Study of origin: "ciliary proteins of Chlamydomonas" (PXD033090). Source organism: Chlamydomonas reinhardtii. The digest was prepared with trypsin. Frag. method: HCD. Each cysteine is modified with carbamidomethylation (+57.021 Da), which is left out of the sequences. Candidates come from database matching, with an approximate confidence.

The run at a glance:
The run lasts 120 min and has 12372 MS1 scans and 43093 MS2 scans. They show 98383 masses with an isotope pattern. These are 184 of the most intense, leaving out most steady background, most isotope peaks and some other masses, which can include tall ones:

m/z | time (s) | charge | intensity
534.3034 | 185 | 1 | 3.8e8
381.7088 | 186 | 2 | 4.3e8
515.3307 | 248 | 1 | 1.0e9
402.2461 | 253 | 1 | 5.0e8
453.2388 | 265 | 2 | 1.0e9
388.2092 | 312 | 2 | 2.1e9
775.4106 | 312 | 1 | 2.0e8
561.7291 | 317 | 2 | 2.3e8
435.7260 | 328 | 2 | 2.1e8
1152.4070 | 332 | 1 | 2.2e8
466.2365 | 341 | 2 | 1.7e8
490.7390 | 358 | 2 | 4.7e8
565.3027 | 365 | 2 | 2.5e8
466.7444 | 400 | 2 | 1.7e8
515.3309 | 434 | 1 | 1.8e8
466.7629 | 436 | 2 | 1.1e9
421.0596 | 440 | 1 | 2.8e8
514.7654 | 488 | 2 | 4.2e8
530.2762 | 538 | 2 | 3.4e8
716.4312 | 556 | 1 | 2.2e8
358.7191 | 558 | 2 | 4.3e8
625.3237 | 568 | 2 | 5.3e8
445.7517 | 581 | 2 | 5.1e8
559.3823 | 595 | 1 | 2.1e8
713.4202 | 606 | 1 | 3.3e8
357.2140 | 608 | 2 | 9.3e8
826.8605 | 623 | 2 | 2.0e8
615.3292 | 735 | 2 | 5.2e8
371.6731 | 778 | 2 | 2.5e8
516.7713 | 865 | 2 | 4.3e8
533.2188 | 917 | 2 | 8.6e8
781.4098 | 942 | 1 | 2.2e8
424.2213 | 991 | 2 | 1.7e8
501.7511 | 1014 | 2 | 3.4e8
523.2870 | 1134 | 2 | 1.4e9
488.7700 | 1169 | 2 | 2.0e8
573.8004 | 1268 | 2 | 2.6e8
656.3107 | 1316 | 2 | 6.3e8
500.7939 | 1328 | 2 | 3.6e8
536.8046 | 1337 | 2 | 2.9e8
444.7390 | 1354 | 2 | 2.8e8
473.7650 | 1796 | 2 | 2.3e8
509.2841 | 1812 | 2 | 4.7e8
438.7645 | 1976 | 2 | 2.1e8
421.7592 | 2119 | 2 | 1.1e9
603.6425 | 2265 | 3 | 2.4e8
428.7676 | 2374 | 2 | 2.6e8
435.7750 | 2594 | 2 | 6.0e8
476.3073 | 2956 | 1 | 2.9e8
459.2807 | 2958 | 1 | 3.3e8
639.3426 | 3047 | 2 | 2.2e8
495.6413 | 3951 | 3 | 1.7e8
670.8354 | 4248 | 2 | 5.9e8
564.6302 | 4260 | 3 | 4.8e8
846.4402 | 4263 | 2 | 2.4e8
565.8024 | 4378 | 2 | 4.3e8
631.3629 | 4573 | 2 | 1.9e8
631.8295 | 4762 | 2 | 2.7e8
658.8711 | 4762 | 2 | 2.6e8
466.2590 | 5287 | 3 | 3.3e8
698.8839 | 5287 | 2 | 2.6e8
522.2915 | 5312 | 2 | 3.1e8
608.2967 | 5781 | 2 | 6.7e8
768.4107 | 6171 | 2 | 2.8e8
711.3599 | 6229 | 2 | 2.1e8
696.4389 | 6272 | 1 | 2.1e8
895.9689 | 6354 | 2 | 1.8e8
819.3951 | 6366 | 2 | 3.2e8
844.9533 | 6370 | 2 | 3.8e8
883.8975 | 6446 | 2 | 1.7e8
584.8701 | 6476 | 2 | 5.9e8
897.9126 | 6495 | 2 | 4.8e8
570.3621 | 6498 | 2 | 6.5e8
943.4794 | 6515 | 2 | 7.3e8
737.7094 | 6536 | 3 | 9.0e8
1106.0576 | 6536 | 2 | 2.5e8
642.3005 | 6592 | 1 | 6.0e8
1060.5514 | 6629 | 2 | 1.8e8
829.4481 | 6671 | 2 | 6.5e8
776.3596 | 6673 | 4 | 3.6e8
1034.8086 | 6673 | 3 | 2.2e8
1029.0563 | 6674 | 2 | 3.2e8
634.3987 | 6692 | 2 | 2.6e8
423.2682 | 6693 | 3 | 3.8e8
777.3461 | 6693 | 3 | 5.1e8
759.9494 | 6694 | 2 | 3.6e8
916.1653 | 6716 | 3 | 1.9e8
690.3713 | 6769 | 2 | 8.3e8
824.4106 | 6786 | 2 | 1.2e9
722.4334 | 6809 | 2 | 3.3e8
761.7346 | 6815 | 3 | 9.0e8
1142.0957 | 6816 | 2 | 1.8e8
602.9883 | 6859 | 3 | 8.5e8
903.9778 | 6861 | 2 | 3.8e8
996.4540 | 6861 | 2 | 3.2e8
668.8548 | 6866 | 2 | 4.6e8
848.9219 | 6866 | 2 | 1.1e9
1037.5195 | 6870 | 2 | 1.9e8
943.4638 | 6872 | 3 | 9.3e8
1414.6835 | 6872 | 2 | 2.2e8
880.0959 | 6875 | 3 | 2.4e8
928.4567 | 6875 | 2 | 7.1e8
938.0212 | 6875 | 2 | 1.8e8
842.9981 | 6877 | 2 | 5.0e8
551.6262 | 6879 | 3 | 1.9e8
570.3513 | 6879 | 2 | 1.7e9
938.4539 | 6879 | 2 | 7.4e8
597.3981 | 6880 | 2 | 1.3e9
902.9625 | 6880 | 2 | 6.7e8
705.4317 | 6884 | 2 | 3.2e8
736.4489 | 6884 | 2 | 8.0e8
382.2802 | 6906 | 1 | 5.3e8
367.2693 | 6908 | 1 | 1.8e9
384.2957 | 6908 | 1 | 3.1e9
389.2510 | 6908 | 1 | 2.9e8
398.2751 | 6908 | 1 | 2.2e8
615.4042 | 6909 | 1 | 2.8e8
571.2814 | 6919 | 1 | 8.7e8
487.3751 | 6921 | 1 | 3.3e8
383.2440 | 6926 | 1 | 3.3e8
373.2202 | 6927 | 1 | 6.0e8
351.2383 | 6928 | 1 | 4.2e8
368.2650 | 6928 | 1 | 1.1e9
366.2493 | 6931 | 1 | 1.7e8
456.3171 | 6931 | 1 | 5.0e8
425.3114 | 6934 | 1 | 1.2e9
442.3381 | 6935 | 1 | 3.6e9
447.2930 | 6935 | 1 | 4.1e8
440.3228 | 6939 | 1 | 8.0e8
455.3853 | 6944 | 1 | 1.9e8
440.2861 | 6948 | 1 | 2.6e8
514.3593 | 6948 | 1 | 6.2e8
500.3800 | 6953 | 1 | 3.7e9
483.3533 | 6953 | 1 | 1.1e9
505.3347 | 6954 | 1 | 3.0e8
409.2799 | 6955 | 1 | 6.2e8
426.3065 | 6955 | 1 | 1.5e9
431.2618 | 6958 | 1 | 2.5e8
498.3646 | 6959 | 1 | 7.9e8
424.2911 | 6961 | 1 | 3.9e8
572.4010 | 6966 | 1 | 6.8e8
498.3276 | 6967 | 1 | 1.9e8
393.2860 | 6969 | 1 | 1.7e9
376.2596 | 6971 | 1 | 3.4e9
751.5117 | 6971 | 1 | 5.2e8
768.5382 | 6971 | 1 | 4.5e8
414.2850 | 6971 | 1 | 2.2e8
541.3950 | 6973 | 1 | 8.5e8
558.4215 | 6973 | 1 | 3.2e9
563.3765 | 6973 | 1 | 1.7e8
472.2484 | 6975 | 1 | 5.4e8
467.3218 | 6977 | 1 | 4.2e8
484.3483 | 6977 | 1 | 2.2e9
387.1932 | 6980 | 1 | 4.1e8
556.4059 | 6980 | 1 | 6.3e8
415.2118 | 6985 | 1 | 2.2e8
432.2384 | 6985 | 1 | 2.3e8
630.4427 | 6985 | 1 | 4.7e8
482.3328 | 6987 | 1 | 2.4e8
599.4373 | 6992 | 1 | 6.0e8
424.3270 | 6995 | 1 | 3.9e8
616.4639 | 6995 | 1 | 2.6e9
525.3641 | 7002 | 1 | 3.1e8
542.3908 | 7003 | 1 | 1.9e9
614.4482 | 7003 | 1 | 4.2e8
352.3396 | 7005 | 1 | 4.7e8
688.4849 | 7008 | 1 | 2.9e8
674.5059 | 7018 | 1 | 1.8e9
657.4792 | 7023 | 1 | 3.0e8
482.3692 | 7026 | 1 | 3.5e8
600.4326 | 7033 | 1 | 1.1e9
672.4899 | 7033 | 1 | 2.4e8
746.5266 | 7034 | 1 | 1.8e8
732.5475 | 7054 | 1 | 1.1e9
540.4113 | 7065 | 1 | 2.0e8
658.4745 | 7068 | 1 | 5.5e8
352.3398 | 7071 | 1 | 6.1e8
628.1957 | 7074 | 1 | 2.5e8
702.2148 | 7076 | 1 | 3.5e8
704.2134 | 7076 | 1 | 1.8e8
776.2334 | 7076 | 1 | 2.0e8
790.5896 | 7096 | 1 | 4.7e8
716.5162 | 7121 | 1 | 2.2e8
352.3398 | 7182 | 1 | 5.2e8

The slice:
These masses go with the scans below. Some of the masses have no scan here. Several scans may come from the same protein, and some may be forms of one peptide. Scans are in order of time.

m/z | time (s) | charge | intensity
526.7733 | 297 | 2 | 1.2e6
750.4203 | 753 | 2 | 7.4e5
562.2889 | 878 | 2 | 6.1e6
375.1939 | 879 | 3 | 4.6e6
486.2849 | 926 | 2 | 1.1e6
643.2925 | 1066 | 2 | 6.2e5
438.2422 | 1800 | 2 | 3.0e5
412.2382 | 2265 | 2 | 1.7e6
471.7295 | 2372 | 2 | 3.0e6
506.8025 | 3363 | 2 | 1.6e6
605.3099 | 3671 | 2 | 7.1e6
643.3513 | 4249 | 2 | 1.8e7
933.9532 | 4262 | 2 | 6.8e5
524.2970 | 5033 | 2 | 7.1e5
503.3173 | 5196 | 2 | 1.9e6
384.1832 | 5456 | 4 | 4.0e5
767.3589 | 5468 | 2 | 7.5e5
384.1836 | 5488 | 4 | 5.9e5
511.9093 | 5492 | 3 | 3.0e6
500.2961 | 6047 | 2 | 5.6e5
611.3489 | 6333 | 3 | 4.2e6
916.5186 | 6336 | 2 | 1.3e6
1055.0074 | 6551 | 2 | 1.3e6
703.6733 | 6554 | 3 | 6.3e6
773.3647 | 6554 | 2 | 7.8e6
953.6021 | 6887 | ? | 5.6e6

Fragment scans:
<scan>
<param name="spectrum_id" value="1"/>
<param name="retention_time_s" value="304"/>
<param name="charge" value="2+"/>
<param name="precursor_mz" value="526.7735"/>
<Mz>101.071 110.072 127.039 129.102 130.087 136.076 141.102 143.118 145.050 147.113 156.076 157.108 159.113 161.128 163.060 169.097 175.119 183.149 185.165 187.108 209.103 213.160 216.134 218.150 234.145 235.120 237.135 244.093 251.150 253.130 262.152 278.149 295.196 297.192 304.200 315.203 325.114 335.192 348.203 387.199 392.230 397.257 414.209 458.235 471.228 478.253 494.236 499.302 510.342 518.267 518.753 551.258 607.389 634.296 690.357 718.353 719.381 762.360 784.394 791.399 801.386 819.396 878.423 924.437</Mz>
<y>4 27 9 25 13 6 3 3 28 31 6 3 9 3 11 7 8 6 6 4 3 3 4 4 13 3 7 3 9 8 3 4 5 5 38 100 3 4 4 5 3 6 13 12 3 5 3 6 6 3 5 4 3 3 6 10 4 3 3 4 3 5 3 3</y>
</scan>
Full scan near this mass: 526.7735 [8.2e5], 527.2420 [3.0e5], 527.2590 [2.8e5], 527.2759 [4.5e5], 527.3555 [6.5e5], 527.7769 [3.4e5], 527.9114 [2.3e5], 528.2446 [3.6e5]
Fragment ions: 147.113 = y1 | 234.145 = y2 | 335.192 = y3 | 387.199 = b3 | 458.235 = b4 | 278.149 = b5++ | 718.353 = b6 | 819.396 = b7 | 129.102 = y1-H2O | 130.087 = y1-NH3 | 216.134 = y2-H2O | 878.423 = y8-H2O | 801.386 = b7-H2O | 690.357 = a6 | 791.399 = a7 | 136.076 = imm(Y)
Proposed peptide: RTEAPYTSK - 99%

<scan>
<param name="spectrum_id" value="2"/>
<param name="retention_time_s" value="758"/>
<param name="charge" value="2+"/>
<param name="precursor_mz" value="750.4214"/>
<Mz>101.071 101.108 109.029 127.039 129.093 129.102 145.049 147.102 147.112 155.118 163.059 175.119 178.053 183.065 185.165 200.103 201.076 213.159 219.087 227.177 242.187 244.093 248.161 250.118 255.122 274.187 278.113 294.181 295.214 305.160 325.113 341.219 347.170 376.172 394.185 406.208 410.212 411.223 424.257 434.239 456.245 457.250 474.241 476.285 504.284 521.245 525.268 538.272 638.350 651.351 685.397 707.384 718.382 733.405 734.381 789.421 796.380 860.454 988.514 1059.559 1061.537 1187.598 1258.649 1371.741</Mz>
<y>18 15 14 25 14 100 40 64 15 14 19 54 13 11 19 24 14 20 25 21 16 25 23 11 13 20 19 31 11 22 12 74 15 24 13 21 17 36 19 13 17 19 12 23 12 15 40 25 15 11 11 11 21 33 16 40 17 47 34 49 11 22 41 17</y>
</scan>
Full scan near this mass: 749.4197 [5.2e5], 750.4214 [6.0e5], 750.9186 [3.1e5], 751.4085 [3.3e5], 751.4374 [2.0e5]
Fragment ions: 175.119 = y1 | 434.239 = y4 | 718.382 = y7 | 789.421 = y8 | 860.454 = y9 | 988.514 = y10 | 1059.559 = y11 | 1187.598 = y12 | 1258.649 = y13 | 1371.741 = y14 | 242.187 = b2 | 295.214 = b3-H2O | 424.257 = b4-NH3 | 101.108 = a1 | 101.071 = imm(Q)
Proposed peptide: KLAQAQAAANVSATR - 99%

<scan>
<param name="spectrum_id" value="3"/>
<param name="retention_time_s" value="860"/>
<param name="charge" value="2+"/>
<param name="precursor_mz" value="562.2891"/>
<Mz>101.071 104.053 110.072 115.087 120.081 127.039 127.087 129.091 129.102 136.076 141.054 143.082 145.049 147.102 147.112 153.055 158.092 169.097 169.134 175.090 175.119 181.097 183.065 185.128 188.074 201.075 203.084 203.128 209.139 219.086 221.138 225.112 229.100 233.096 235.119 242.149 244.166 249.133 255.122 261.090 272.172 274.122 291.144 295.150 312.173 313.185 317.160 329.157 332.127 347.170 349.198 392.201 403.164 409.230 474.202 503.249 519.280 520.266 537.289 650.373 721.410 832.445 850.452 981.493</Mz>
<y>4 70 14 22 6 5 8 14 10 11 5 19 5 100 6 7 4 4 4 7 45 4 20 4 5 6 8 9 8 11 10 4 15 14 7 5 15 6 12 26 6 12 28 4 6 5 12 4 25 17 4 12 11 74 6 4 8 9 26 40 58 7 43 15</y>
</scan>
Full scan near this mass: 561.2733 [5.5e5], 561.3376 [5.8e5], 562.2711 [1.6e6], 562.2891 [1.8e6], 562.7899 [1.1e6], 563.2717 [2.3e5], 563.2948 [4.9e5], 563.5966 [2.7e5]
Fragment ions: 175.119 = y1 | 409.230 = y3 | 537.289 = y4 | 650.373 = y5 | 721.410 = y6 | 850.452 = y7 | 981.493 = y8 | 143.082 = b2 | 274.122 = b3 | 403.164 = b4 | 474.202 = b5 | 158.092 = y1-NH3 | 295.150 = y2-NH3 | 392.201 = y3-NH3 | 519.280 = y4-H2O | 520.266 = y4-NH3 | 832.445 = y7-H2O | 115.087 = a2 | 175.090 = int(AM-CO) | 185.128 = int(AL) | 203.084 = int(AM) | 233.096 = int(ME-CO) | 235.119 = int(PH) | 242.149 = int(LQ) | 261.090 = int(ME) | 313.185 = int(ALQ) | 332.127 = int(AME) | 101.071 = imm(Q) | 104.053 = imm(M) | 110.072 = imm(H)
Proposed peptide: AAMEALQPHR - 99%

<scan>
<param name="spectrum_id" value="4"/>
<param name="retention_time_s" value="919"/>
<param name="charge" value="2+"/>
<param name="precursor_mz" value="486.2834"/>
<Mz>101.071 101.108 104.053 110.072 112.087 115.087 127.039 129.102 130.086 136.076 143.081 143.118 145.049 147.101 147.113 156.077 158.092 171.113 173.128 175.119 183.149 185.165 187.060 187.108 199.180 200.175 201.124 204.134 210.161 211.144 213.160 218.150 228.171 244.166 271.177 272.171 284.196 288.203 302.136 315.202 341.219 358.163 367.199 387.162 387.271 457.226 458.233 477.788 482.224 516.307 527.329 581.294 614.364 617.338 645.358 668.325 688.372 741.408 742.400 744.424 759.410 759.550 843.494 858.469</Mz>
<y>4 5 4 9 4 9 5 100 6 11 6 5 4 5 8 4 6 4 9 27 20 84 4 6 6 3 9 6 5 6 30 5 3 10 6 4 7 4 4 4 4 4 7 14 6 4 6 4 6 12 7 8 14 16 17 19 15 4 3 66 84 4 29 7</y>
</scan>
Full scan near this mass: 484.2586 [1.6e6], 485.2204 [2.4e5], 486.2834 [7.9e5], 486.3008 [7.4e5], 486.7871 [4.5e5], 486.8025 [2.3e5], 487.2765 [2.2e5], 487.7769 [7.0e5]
Fragment ions: 175.119 = y1 | 288.203 = y2 | 617.338 = y5 | 688.372 = y6 | 759.410 = y7 | 858.469 = y8 | 213.160 = b2 | 284.196 = b3 | 158.092 = y1-NH3 | 271.177 = y2-NH3 | 185.165 = a2 | 112.087 = imm(R-NH3)
Proposed peptide: LVAATNNIR - 80% / anything else - 20%

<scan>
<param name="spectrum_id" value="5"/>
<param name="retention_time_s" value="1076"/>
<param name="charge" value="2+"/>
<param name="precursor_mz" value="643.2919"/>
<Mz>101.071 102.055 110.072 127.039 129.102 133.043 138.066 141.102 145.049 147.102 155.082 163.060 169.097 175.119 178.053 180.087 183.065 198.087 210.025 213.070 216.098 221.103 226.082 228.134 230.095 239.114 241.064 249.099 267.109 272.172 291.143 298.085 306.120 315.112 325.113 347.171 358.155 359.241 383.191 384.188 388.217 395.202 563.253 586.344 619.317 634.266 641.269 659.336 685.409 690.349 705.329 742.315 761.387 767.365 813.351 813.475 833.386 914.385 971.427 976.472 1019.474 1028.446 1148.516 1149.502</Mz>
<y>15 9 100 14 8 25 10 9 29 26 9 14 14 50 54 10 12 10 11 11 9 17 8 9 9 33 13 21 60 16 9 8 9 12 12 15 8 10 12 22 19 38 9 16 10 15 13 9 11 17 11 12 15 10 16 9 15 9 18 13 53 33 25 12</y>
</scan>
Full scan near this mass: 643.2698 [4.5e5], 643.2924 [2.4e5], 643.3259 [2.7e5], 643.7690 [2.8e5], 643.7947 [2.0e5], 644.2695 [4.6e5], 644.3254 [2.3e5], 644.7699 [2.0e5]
Fragment ions: 175.119 = y1 | 359.241 = y3 | 705.329 = y6 | 833.386 = y7 | 1019.474 = y8 | 1148.516 = y9 | 267.109 = b2 | 249.099 = b2-H2O | 239.114 = a2 | 101.071 = imm(Q) | 102.055 = imm(E) | 110.072 = imm(H) | 133.043 = imm(C(cam))
Proposed peptide: HEWQCGEALR - 99%
Likely co-fragmented peptide: CPGGTATMDGYR, charge 2, m/z 643.27; its peaks: 315.112 = b3 | 395.202 = y3 | 641.269 = y5 | 742.315 = y6 | 813.351 = y7 | 971.427 = y9 | 1028.446 = y10

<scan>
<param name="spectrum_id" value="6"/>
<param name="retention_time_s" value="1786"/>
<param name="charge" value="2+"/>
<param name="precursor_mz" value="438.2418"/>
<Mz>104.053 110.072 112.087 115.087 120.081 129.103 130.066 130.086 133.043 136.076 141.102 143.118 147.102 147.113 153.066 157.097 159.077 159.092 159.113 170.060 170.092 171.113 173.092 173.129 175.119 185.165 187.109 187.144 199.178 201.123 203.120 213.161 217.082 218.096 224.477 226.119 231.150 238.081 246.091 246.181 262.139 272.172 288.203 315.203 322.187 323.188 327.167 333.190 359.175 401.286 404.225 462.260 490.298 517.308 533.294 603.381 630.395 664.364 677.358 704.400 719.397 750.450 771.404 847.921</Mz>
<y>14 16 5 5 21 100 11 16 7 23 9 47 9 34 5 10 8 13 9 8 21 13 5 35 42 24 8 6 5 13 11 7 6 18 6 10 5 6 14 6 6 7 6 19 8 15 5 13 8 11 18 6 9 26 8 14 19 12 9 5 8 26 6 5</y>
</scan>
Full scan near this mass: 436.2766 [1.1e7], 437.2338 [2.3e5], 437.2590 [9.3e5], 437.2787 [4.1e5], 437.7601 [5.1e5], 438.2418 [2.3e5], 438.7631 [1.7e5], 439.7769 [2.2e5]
Fragment ions: 175.119 = y1 | 333.190 = y3 | 404.225 = y4 | 517.308 = y5 | 630.395 = y6 | 246.091 = b2 | 359.175 = b3 | 218.096 = a2 | 104.053 = imm(M) | 112.087 = imm(R-NH3)
Proposed peptide: NMLLAASR - 85% / anything else - 15%

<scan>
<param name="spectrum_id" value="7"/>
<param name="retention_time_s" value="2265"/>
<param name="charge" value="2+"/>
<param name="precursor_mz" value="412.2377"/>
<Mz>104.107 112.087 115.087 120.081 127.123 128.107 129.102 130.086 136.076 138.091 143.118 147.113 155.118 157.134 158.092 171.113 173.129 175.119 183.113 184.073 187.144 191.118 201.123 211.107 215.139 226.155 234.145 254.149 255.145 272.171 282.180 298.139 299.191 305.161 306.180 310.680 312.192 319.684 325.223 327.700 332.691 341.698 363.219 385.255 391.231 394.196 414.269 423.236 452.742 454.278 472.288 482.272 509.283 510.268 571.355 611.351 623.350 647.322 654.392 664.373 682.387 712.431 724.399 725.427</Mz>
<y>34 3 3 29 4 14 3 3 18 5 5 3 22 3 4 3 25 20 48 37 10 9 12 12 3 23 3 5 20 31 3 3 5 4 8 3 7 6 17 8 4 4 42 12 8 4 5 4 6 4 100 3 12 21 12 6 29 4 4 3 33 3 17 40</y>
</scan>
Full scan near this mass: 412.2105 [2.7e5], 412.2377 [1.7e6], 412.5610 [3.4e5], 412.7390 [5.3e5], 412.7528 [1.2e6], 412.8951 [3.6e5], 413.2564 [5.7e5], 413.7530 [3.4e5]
Fragment ions: 175.119 = y1 | 423.236 = y3 | 510.268 = y4 | 623.350 = y5 | 724.399 = y6 | 201.123 = b2 | 158.092 = y1-NH3 | 305.161 = y2-NH3 | 183.113 = b2-H2O | 173.129 = a2 | 112.087 = imm(R-NH3) | 120.081 = imm(F)
Proposed peptide: VTLSTFR - 99%

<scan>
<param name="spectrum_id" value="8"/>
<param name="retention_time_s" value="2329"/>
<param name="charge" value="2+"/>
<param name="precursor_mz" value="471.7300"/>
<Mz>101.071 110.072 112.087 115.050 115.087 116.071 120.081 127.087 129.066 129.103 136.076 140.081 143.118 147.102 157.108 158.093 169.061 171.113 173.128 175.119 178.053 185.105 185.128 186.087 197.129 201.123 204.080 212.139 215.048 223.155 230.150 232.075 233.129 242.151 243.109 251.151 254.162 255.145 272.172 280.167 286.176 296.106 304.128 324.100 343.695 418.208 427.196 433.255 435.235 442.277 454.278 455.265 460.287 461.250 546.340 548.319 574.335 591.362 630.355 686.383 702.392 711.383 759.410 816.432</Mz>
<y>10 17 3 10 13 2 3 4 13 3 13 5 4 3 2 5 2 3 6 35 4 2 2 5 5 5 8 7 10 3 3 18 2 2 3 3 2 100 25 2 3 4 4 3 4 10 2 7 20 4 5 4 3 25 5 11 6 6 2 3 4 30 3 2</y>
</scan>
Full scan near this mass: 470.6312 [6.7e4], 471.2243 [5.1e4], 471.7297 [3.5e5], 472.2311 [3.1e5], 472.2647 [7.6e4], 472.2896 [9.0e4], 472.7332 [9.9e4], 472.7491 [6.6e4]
Fragment ions: 175.119 = y1 | 435.235 = y3 | 548.319 = y4 | 711.383 = y5 | 232.075 = b2 | 157.108 = y1-H2O | 158.093 = y1-NH3 | 418.208 = y3-NH3 | 204.080 = a2 | 112.087 = imm(R-NH3) | 136.076 = imm(Y)
Proposed peptide: ACYLPYR - 90% / ACYLYPR - 5%

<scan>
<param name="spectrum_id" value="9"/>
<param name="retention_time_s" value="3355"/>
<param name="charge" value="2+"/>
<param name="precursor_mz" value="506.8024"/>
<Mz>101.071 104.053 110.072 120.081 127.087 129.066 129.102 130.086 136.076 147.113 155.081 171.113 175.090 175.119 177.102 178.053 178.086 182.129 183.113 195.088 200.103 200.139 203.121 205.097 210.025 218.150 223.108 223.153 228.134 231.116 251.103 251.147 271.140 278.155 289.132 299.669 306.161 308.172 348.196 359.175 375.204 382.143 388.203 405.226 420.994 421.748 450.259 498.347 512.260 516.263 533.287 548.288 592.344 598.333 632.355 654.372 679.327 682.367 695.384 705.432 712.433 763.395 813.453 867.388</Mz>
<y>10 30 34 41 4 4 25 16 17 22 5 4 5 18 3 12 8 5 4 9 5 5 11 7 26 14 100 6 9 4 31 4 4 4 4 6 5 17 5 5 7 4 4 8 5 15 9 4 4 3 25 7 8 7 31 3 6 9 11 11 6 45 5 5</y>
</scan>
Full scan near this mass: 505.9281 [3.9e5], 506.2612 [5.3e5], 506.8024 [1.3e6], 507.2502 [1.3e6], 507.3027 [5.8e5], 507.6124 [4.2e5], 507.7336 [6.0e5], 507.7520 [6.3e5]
Fragment ions: 147.113 = y1 | 218.150 = y2 | 592.344 = y5 | 705.432 = y6 | 421.748 = y7++ | 450.259 = y8++ | 171.113 = b2 | 308.172 = b3 | 682.367 = b6 | 129.102 = y1-H2O | 130.086 = y1-NH3 | 200.139 = y2-H2O | 654.372 = a6 | 375.204 = int(INF) | 512.260 = int(HINF) | 110.072 = imm(H) | 120.081 = imm(F)
Proposed peptide: LGHINFLAK - 99%
Likely co-fragmented peptide: SYMVQVMR, charge 2, m/z 507.25; its peaks: 175.119 = y1 | 251.103 = b2 | 306.161 = y2 | 382.143 = b3 | 405.226 = y3 | 533.287 = y4 | 632.355 = y5 | 763.395 = y6

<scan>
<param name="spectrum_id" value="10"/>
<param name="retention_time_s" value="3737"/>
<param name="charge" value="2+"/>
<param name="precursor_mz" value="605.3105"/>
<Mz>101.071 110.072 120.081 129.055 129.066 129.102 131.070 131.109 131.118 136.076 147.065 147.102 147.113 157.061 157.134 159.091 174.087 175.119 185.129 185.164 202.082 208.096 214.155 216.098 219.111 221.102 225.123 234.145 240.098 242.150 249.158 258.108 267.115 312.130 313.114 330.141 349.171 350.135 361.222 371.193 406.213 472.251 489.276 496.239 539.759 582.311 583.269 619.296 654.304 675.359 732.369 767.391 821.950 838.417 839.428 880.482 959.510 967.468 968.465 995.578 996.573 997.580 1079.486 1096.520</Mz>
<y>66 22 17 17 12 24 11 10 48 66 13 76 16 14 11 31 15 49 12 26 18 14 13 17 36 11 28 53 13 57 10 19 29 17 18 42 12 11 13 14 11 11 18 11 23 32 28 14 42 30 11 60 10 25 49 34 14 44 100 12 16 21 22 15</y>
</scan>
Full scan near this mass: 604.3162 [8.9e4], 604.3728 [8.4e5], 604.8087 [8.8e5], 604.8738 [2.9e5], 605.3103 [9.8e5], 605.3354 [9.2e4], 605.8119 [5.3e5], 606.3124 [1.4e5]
Fragment ions: 147.113 = y1 | 234.145 = y2 | 349.171 = y3 | 496.239 = y4 | 583.269 = y5 | 654.304 = y6 | 767.391 = y7 | 880.482 = y8 | 202.082 = b2 | 330.141 = b3 | 129.102 = y1-H2O | 312.130 = b3-H2O | 313.114 = b3-NH3 | 174.087 = a2 | 350.135 = int(SFD) | 101.071 = imm(Q) | 120.081 = imm(F)
Proposed peptide: NSQILASFDSK - 99%
Likely co-fragmented peptide: IQEYWQSVR, charge 2, m/z 604.81; its peaks: 175.119 = y1 | 242.150 = b2 | 371.193 = b3 | 489.276 = y4 | 675.359 = y5 | 838.417 = y6 | 967.468 = y7

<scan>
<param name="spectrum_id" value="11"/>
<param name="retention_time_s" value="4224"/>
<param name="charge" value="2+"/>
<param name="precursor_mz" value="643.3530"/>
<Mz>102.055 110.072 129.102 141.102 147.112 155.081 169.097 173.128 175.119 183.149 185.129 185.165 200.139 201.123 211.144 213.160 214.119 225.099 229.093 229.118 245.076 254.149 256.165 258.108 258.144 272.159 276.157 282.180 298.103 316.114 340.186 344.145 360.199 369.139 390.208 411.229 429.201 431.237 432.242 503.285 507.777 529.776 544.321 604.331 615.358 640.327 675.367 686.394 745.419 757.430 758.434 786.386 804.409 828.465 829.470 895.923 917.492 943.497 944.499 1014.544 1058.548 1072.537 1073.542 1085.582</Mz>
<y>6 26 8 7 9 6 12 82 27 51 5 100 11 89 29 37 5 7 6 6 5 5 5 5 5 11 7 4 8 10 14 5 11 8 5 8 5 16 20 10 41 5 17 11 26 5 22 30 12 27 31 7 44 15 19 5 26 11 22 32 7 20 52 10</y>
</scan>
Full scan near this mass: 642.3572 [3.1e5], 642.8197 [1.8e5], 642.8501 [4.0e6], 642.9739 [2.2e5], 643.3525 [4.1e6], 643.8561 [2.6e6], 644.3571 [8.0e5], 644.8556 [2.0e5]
Fragment ions: 147.112 = y1 | 276.157 = y2 | 432.242 = y4 | 503.285 = y5 | 604.331 = y6 | 675.367 = y7 | 804.409 = y8 | 917.492 = y9 | 1014.544 = y10 | 507.777 = y10++ | 1085.582 = y11 | 201.123 = b2 | 272.159 = b3 | 129.102 = y1-H2O | 258.144 = y2-H2O | 254.149 = b3-H2O | 173.128 = a2 | 282.180 = int(LAP) | 340.186 = int(PLE) | 102.055 = imm(E)
Proposed peptide: SLAPLEATAGVEK - 99%
Likely co-fragmented peptide: LVEDAAAALAANR, charge 2, m/z 642.85; its peaks: 175.119 = y1 | 213.160 = b2 | 360.199 = y3 | 431.237 = y4 | 544.321 = y5 | 615.358 = y6 | 686.394 = y7 | 757.430 = y8 | 828.465 = y9 | 943.497 = y10 | 1072.537 = y11

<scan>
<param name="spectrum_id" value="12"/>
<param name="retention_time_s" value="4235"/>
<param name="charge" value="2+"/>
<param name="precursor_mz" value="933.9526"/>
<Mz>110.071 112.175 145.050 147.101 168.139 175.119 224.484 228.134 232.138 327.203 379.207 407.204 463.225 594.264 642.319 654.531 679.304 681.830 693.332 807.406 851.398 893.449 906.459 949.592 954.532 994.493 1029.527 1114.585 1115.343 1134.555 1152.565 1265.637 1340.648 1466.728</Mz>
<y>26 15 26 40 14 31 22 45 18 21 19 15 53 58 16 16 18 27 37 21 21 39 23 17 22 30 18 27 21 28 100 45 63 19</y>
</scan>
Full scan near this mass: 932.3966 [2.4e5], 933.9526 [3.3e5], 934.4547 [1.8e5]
Fragment ions: 175.119 = y1 | 232.138 = y2 | 463.225 = y5 | 594.264 = y6 | 693.332 = y7 | 893.449 = y9 | 994.493 = y10 | 1152.565 = y12 | 1265.637 = y13 | 1466.728 = y16 | 1134.555 = y12-H2O
Proposed peptide: GTAGGGGGSLGTTSLVMGSSGR - 90%

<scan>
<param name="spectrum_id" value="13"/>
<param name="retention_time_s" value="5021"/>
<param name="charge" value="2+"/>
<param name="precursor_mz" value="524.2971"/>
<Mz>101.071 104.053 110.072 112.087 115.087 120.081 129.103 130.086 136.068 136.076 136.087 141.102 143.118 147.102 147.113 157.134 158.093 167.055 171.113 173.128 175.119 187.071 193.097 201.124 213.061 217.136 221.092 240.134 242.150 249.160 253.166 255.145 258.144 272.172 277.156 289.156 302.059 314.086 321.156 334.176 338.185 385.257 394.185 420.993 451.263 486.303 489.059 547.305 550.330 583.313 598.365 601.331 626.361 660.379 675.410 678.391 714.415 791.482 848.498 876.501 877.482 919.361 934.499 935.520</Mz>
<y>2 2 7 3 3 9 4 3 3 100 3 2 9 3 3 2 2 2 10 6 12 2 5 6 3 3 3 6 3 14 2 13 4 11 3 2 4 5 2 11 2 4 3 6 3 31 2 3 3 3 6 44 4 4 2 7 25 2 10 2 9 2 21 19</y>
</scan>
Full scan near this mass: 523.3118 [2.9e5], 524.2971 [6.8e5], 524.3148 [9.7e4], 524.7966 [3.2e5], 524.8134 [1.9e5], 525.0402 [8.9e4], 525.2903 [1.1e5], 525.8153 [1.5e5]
Fragment ions: 175.119 = y1 | 272.172 = y2 | 385.257 = y3 | 486.303 = y4 | 601.331 = y5 | 714.415 = y6 | 877.482 = y7 | 934.499 = y8 | 171.113 = b2 | 334.176 = b3 | 158.093 = y1-NH3 | 255.145 = y2-NH3 | 143.118 = a2 | 193.097 = int(GY-CO) | 221.092 = int(GY) | 249.160 = int(YI-CO) | 277.156 = int(YI) | 112.087 = imm(R-NH3) | 136.076 = imm(Y)
Proposed peptide: LGYIDTLPR - 99%
Likely co-fragmented peptide: ISGIQVLYR, charge 2, m/z 524.81; its peaks: 201.124 = b2 | 258.144 = b3 | 338.185 = y2 | 451.263 = y3 | 678.391 = y5 | 791.482 = y6 | 848.498 = y7

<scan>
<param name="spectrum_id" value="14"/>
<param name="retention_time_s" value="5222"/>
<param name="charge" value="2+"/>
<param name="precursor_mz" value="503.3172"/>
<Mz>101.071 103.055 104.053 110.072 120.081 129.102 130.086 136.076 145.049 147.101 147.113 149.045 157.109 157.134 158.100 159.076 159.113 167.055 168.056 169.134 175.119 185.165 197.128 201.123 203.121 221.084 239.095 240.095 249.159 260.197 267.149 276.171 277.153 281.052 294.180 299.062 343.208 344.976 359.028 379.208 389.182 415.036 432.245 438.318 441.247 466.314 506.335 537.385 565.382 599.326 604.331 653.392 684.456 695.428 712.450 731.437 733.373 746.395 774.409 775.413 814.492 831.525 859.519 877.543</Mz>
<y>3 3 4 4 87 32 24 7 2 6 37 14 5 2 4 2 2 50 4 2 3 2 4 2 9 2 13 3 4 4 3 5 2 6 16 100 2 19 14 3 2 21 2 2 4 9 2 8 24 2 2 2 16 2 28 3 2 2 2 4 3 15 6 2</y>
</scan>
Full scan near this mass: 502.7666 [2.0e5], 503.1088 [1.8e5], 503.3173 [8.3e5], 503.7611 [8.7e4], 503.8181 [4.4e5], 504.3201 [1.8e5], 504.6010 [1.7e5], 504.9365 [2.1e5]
Fragment ions: 147.113 = y1 | 294.180 = y2 | 441.247 = y3 | 466.314 = b4 | 565.382 = b5 | 712.450 = b6 | 859.519 = b7 | 129.102 = y1-H2O | 130.086 = y1-NH3 | 276.171 = y2-H2O | 277.153 = y2-NH3 | 695.428 = b6-NH3 | 438.318 = a4 | 537.385 = a5 | 684.456 = a6 | 831.525 = a7 | 120.081 = imm(F)
Proposed peptide: RPVLVFFK - 99%

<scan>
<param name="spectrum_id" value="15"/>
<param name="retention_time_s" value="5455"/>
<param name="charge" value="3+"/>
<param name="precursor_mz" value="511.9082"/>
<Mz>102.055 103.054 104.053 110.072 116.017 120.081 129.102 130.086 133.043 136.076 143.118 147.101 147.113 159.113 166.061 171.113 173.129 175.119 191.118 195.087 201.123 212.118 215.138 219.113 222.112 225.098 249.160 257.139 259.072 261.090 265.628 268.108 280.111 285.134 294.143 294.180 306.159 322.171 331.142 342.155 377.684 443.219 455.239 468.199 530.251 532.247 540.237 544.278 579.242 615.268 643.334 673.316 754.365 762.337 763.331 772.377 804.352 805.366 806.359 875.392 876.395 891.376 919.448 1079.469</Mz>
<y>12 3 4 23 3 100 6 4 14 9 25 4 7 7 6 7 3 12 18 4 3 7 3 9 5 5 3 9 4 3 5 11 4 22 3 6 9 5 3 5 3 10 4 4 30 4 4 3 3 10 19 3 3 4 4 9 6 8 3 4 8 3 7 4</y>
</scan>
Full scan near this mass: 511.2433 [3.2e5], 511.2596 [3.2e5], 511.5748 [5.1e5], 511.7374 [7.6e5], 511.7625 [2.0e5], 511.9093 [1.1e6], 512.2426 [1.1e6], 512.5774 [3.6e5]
Fragment ions: 175.119 = y1 | 306.159 = y2 | 443.219 = y3 | 222.112 = y3++ | 530.251 = y4 | 265.628 = y4++ | 643.334 = y5 | 322.171 = y5++ | 772.377 = y6 | 919.448 = y7 | 1079.469 = y8 | 540.237 = y8++ | 285.134 = b2 | 342.155 = b3 | 455.239 = b4 | 615.268 = b5 | 762.337 = b6 | 891.376 = b7 | 754.365 = y6-H2O | 377.684 = y6-H2O++ | 257.139 = a2 | 143.118 = int(GL-CO) | 171.113 = int(GL) | 173.129 = int(LS-CO) | 195.087 = int(HG) | 201.123 = int(LS) | 225.098 = int(SH) | 331.142 = int(GLC) | 468.199 = int(HGLC) | 102.055 = imm(E) | 104.053 = imm(M) | 110.072 = imm(H) | 120.081 = imm(F) | 133.043 = imm(C(cam))
Proposed peptide: FHGLCFELSHMR - 99%

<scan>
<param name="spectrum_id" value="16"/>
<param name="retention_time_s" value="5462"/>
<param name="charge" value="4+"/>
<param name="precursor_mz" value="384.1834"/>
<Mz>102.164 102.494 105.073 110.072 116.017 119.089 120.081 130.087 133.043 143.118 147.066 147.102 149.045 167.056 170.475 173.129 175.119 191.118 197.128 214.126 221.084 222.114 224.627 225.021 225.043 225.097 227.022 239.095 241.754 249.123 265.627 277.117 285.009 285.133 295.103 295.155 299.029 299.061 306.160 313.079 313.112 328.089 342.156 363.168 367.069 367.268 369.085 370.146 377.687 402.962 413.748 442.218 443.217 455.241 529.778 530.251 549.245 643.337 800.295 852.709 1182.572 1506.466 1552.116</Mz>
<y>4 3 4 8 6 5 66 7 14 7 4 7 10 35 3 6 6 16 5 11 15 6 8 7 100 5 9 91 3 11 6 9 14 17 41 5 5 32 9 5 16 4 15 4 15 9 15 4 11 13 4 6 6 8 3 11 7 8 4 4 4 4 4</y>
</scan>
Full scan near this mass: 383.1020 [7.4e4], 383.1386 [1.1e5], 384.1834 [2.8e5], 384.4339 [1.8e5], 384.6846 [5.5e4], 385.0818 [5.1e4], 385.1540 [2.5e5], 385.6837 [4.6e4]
The same neutral mass as scan 15, in a different charge state and at about the same time. Shared peaks include that scan's b4, y1, y2, y3, y3++, y4, y4++ and y5.
Fragment ions: 175.119 = y1 | 306.160 = y2 | 443.217 = y3 | 222.114 = y3++ | 530.251 = y4 | 265.627 = y4++ | 643.337 = y5 | 285.133 = b2 | 342.156 = b3 | 455.241 = b4 | 377.687 = y6-H2O++ | 110.072 = imm(H) | 120.081 = imm(F) | 133.043 = imm(C(cam))
Proposed peptide: FHGLCFELSHMR - 99%

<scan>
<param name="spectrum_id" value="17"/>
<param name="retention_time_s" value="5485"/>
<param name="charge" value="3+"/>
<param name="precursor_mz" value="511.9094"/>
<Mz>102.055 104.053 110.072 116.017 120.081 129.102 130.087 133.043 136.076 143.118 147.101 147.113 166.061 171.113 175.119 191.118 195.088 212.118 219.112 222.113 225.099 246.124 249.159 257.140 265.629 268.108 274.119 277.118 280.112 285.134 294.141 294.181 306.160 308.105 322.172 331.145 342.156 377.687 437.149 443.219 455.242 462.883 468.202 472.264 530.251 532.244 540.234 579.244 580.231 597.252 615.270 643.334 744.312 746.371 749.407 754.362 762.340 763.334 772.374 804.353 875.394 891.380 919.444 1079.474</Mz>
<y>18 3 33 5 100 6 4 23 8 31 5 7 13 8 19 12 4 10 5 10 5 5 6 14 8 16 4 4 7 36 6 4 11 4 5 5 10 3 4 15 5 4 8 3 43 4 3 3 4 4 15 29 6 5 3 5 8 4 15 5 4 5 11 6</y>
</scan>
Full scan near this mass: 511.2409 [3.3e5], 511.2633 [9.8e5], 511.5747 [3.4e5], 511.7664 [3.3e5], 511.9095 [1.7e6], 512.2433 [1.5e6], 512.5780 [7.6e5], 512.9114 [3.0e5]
The same neutral mass as scan 16, in a different charge state and at about the same time. Shared peaks include that scan's b4, y1, y2, y3, y3++, y4, y4++ and y5.
Fragment ions: 175.119 = y1 | 306.160 = y2 | 443.219 = y3 | 222.113 = y3++ | 530.251 = y4 | 265.629 = y4++ | 643.334 = y5 | 322.172 = y5++ | 772.374 = y6 | 919.444 = y7 | 1079.474 = y8 | 462.883 = y11+++ | 285.134 = b2 | 342.156 = b3 | 455.242 = b4 | 615.270 = b5 | 762.340 = b6 | 891.380 = b7 | 754.362 = y6-H2O | 377.687 = y6-H2O++ | 257.140 = a2 | 143.118 = int(GL-CO) | 171.113 = int(GL) | 195.088 = int(HG) | 225.099 = int(SH) | 277.118 = int(FE) | 280.112 = int(CF-CO) | 308.105 = int(CF) | 331.145 = int(GLC) | 437.149 = int(CFE) | 468.202 = int(HGLC) | 102.055 = imm(E) | 104.053 = imm(M) | 110.072 = imm(H) | 120.081 = imm(F) | 133.043 = imm(C(cam))
Proposed peptide: FHGLCFELSHMR - 99%

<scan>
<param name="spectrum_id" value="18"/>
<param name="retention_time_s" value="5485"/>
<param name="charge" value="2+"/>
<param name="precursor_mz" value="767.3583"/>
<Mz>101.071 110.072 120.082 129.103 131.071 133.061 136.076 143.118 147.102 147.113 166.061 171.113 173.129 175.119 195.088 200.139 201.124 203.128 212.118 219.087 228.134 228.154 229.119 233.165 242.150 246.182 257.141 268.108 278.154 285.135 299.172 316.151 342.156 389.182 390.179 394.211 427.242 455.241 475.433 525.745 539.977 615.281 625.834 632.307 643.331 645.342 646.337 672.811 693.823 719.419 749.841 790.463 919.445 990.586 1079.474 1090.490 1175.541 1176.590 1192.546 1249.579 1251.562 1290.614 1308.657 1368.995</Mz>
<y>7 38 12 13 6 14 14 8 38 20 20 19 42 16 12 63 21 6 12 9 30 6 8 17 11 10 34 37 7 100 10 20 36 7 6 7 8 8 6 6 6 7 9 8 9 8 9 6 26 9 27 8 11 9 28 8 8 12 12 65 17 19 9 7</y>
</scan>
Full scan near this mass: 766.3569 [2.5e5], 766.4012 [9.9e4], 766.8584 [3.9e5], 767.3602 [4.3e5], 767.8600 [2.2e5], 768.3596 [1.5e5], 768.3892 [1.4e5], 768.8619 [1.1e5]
Same neutral mass as scan 15, at another charge. Shared peaks include scan 15's b2, b3, b4, y1, y5, y7 and y8.
Fragment ions: 175.119 = y1 | 643.331 = y5 | 919.445 = y7 | 1079.474 = y8 | 1249.579 = y10 | 693.823 = y11++ | 285.135 = b2 | 342.156 = b3 | 455.241 = b4 | 1175.541 = y9-NH3 | 257.141 = a2 | 427.242 = a4 | 110.072 = imm(H) | 120.082 = imm(F)
Proposed peptide: FHGLCFELSHMR - 99%

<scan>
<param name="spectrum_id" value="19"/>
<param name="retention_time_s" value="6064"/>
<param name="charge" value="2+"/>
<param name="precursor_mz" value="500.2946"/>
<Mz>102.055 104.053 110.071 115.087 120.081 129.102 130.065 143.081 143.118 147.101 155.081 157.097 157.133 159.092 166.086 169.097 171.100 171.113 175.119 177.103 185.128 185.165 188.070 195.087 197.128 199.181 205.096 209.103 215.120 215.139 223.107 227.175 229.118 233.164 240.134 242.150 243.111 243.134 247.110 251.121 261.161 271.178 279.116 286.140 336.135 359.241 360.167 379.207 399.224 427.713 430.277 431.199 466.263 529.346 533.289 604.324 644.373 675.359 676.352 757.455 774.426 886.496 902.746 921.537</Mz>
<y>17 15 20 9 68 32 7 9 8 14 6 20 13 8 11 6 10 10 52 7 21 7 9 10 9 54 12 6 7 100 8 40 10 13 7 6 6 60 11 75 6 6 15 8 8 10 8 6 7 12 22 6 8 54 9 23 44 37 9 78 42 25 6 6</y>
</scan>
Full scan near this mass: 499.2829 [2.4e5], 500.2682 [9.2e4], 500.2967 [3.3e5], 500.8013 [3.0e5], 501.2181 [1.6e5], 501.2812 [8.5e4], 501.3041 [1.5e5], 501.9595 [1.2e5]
Fragment ions: 175.119 = y1 | 359.241 = y3 | 430.277 = y4 | 529.346 = y5 | 644.373 = y6 | 757.455 = y7 | 886.496 = y8 | 243.134 = b2 | 271.178 = y2-NH3 | 215.139 = a2 | 242.150 = int(VAA) | 286.140 = int(DVA) | 399.224 = int(LDVA) | 102.055 = imm(E)
Proposed peptide: LELDVAAIR - 99%
Likely co-fragmented peptide: LLVAAMLNR, charge 2, m/z 500.80; its peaks: 227.175 = b2 | 533.289 = y4 | 604.324 = y5 | 675.359 = y6 | 774.426 = y7

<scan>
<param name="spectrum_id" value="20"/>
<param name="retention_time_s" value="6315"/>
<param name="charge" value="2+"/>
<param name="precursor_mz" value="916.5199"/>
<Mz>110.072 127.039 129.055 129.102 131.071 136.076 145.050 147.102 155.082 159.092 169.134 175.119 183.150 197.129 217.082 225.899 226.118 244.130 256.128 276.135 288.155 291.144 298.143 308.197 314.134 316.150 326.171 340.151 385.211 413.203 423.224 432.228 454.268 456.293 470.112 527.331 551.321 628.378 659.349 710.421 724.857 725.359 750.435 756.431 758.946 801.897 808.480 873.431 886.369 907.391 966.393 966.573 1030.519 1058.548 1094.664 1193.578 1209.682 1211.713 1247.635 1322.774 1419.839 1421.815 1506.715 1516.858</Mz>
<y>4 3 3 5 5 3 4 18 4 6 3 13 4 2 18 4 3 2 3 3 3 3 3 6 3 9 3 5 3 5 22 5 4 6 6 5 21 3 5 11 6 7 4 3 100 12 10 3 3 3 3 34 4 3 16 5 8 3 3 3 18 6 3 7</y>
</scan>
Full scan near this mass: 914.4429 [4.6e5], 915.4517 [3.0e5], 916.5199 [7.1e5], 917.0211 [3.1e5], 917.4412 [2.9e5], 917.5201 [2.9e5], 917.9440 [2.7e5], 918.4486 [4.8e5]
Fragment ions: 175.119 = y1 | 456.293 = y4 | 527.331 = y5 | 628.378 = y6 | 756.431 = y7 | 966.573 = y9 | 1094.664 = y10 | 1322.774 = y12 | 1419.839 = y13 | 710.421 = y13++ | 758.946 = y14++ | 808.480 = y15++ | 217.082 = b2 | 316.150 = b3 | 413.203 = b4 | 750.435 = y14-NH3++ | 298.143 = b3-H2O | 288.155 = a3 | 385.211 = a4 | 169.134 = int(VP-CO) | 197.129 = int(VP) | 244.130 = int(DK) | 308.197 = int(PPL) | 326.171 = int(PLD) | 423.224 = int(PPLD) | 454.268 = int(PLDK) | 551.321 = int(PPLDK)
Proposed peptide: TDVPPLDKPLQTAPALR - 99%

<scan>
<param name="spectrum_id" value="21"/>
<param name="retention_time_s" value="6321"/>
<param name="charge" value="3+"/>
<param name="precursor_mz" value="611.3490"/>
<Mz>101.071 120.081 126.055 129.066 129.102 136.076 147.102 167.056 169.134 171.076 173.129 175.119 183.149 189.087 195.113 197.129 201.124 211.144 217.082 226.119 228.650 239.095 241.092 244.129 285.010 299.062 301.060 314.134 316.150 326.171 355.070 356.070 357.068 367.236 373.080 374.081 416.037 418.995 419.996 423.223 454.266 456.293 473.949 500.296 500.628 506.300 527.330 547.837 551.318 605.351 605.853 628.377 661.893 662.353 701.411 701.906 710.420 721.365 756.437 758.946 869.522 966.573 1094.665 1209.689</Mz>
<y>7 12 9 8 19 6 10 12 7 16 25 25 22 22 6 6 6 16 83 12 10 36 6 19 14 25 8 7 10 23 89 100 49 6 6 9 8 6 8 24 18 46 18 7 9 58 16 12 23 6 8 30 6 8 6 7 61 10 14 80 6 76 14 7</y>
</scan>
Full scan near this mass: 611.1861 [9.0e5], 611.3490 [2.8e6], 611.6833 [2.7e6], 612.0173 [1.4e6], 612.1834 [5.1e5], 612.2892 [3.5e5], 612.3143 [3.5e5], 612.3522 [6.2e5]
Same neutral mass as scan 20, in a different charge state and at about the same time. Shared peaks include scan 20's y4, y5, y6, y7, y9, y10, y13++ and y14++.
Fragment ions: 175.119 = y1 | 456.293 = y4 | 228.650 = y4++ | 527.330 = y5 | 628.377 = y6 | 756.437 = y7 | 869.522 = y8 | 966.573 = y9 | 1094.665 = y10 | 547.837 = y10++ | 1209.689 = y11 | 605.351 = y11++ | 661.893 = y12++ | 710.420 = y13++ | 758.946 = y14++ | 506.300 = y14+++ | 217.082 = b2 | 316.150 = b3 | 701.411 = y13-H2O++ | 701.906 = y13-NH3++ | 189.087 = a2 | 169.134 = int(VP-CO) | 183.149 = int(PL-CO) | 195.113 = int(PP) | 197.129 = int(VP) | 211.144 = int(PL) | 244.129 = int(DK) | 326.171 = int(PLD) | 423.223 = int(PPLD) | 454.266 = int(PLDK) | 551.318 = int(PPLDK) | 101.071 = imm(Q) | 605.853 = y11++ isotope
Proposed peptide: TDVPPLDKPLQTAPALR - 99%

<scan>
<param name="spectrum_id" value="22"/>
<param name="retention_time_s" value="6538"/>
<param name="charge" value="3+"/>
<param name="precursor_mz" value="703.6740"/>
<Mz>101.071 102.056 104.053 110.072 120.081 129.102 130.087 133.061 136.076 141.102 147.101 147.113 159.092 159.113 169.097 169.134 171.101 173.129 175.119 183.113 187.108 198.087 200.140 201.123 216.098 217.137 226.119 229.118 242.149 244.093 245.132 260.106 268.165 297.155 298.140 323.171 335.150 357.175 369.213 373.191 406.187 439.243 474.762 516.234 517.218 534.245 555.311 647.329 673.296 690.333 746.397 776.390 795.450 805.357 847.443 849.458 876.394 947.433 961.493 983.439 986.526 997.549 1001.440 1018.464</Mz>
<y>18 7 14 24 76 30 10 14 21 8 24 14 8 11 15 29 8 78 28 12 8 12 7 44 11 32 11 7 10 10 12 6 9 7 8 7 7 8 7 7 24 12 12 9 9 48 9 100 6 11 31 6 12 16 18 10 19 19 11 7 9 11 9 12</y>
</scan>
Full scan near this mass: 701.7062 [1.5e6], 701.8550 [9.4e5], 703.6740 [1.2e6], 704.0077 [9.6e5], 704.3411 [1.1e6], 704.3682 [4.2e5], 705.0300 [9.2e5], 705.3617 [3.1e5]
Fragment ions: 175.119 = y1 | 335.150 = y2 | 406.187 = y3 | 534.245 = y4 | 647.329 = y5 | 746.397 = y6 | 847.443 = y7 | 961.493 = y8 | 245.132 = b2 | 373.191 = b3 | 516.234 = y4-H2O | 517.218 = y4-NH3 | 983.439 = b8-H2O | 217.137 = a2 | 173.129 = int(TV-CO) | 183.113 = int(TV-H2O) | 198.087 = int(NT-H2O) | 201.123 = int(TV) | 216.098 = int(NT) | 242.149 = int(LQ) | 244.093 = int(QD) | 260.106 = int(MQ) | 101.071 = imm(Q) | 104.053 = imm(M) | 110.072 = imm(H) | 120.081 = imm(F)
Proposed peptide: LMQFHQDTFNTVLQACR - 99%

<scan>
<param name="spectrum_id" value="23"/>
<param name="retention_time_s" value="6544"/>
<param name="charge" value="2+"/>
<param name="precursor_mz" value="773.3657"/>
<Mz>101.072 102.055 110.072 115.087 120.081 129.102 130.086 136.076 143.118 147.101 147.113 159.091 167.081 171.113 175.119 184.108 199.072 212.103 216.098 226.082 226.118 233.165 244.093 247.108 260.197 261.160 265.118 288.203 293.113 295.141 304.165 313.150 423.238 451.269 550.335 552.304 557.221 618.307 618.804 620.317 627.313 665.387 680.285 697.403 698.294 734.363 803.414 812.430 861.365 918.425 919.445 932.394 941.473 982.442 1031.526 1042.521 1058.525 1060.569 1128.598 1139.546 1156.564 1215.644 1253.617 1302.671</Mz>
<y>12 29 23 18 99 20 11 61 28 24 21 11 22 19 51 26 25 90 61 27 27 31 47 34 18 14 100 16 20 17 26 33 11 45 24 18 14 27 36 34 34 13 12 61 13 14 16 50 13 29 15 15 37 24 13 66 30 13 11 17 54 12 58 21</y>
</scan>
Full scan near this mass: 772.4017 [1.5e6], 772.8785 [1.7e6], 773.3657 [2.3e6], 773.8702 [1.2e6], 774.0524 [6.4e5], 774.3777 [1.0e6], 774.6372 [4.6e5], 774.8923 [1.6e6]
Fragment ions: 175.119 = y1 | 288.203 = y2 | 451.269 = y3 | 550.335 = y4 | 697.403 = y5 | 812.430 = y6 | 941.473 = y7 | 1042.521 = y8 | 1156.564 = y9 | 1253.617 = y10 | 627.313 = y10++ | 293.113 = b2 | 1139.546 = y9-NH3 | 618.307 = y10-H2O++ | 618.804 = y10-NH3++ | 102.055 = a1 | 265.118 = a2 | 184.108 = int(PN-CO) | 212.103 = int(PN) | 216.098 = int(NT) | 295.141 = int(PNT-H2O) | 313.150 = int(PNT) | 557.221 = int(PNTED) | 120.081 = imm(F) | 136.076 = imm(Y)
Proposed peptide: EYPNTEDFVYLR - 99%

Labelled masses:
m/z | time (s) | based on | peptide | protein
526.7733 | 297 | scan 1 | RTEAPYTSK | FAM194 C-terminal domain-containing protein (A0A2K3DJ50)
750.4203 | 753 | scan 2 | KLAQAQAAANVSATR | AAA+ ATPase domain-containing protein (A0A2K3CYE9)
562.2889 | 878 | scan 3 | AAMEALQPHR | AAA+ ATPase domain-containing protein (A0A2K3CYE9)
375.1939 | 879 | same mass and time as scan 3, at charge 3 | AAMEALQPHR | AAA+ ATPase domain-containing protein (A0A2K3CYE9)
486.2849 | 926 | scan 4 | LVAATNNIR (uncertain) | FAM194 C-terminal domain-containing protein (A0A2K3DJ50), if the peptide is right
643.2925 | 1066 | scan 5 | HEWQCGEALR | FAM194 C-terminal domain-containing protein (A0A2K3DJ50)
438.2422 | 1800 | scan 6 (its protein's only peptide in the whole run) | NMLLAASR | Uncharacterized protein (A0A2K3D767) (rests on one peptide)
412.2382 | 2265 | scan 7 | VTLSTFR | AAA+ ATPase domain-containing protein (A0A2K3CYE9)
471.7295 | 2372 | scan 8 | ACYLPYR | AAA+ ATPase domain-containing protein (A0A2K3CYE9)
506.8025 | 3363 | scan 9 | LGHINFLAK | AAA+ ATPase domain-containing protein (A0A2K3CYE9)
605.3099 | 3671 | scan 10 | NSQILASFDSK | FAM194 C-terminal domain-containing protein (A0A2K3DJ50)
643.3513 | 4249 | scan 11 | SLAPLEATAGVEK | AAA+ ATPase domain-containing protein (A0A2K3CYE9)
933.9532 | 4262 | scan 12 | GTAGGGGGSLGTTSLVMGSSGR | FAM194 C-terminal domain-containing protein (A0A2K3DJ50)
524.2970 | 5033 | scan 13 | LGYIDTLPR | FAM194 C-terminal domain-containing protein (A0A2K3DJ50)
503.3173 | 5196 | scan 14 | RPVLVFFK | AAA+ ATPase domain-containing protein (A0A2K3CYE9)
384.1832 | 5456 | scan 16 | FHGLCFELSHMR | AAA+ ATPase domain-containing protein (A0A2K3CYE9)
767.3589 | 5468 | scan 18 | FHGLCFELSHMR | AAA+ ATPase domain-containing protein (A0A2K3CYE9)
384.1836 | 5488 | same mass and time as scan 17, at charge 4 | FHGLCFELSHMR | AAA+ ATPase domain-containing protein (A0A2K3CYE9)
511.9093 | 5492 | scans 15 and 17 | FHGLCFELSHMR | AAA+ ATPase domain-containing protein (A0A2K3CYE9)
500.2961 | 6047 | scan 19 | LELDVAAIR | FAM194 C-terminal domain-containing protein (A0A2K3DJ50)
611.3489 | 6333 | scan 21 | TDVPPLDKPLQTAPALR | AAA+ ATPase domain-containing protein (A0A2K3CYE9)
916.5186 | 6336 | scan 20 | TDVPPLDKPLQTAPALR | AAA+ ATPase domain-containing protein (A0A2K3CYE9)
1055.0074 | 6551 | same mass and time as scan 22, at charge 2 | LMQFHQDTFNTVLQACR | AAA+ ATPase domain-containing protein (A0A2K3CYE9)
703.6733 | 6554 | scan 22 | LMQFHQDTFNTVLQACR | AAA+ ATPase domain-containing protein (A0A2K3CYE9)
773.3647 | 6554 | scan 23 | EYPNTEDFVYLR | AAA+ ATPase domain-containing protein (A0A2K3CYE9)
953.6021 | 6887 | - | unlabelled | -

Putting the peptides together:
- Scans 1, 5, 10, 12, 13 and 19: 6 peptides of FAM194 C-terminal domain-containing protein (CHLRE_07g322550v5, A0A2K3DJ50). These scans cover residues 36-46, 119-137, 147-155, 210-218 and 235-256 of its 449 residues. Scan 4 may belong here too.
- Scans 2, 3, 7, 8, 9, 11, 14, 15, 16, 17, 18, 20, 21, 22 and 23: 11 peptides of AAA+ ATPase domain-containing protein (CHLRE_14g627576v5, A0A2K3CYE9). These scans cover residues 35-62, 93-109, 162-173, 287-298, 328-344, 375-383, 446-453, 623-629, 704-710 and 721-730 of its 4191 residues.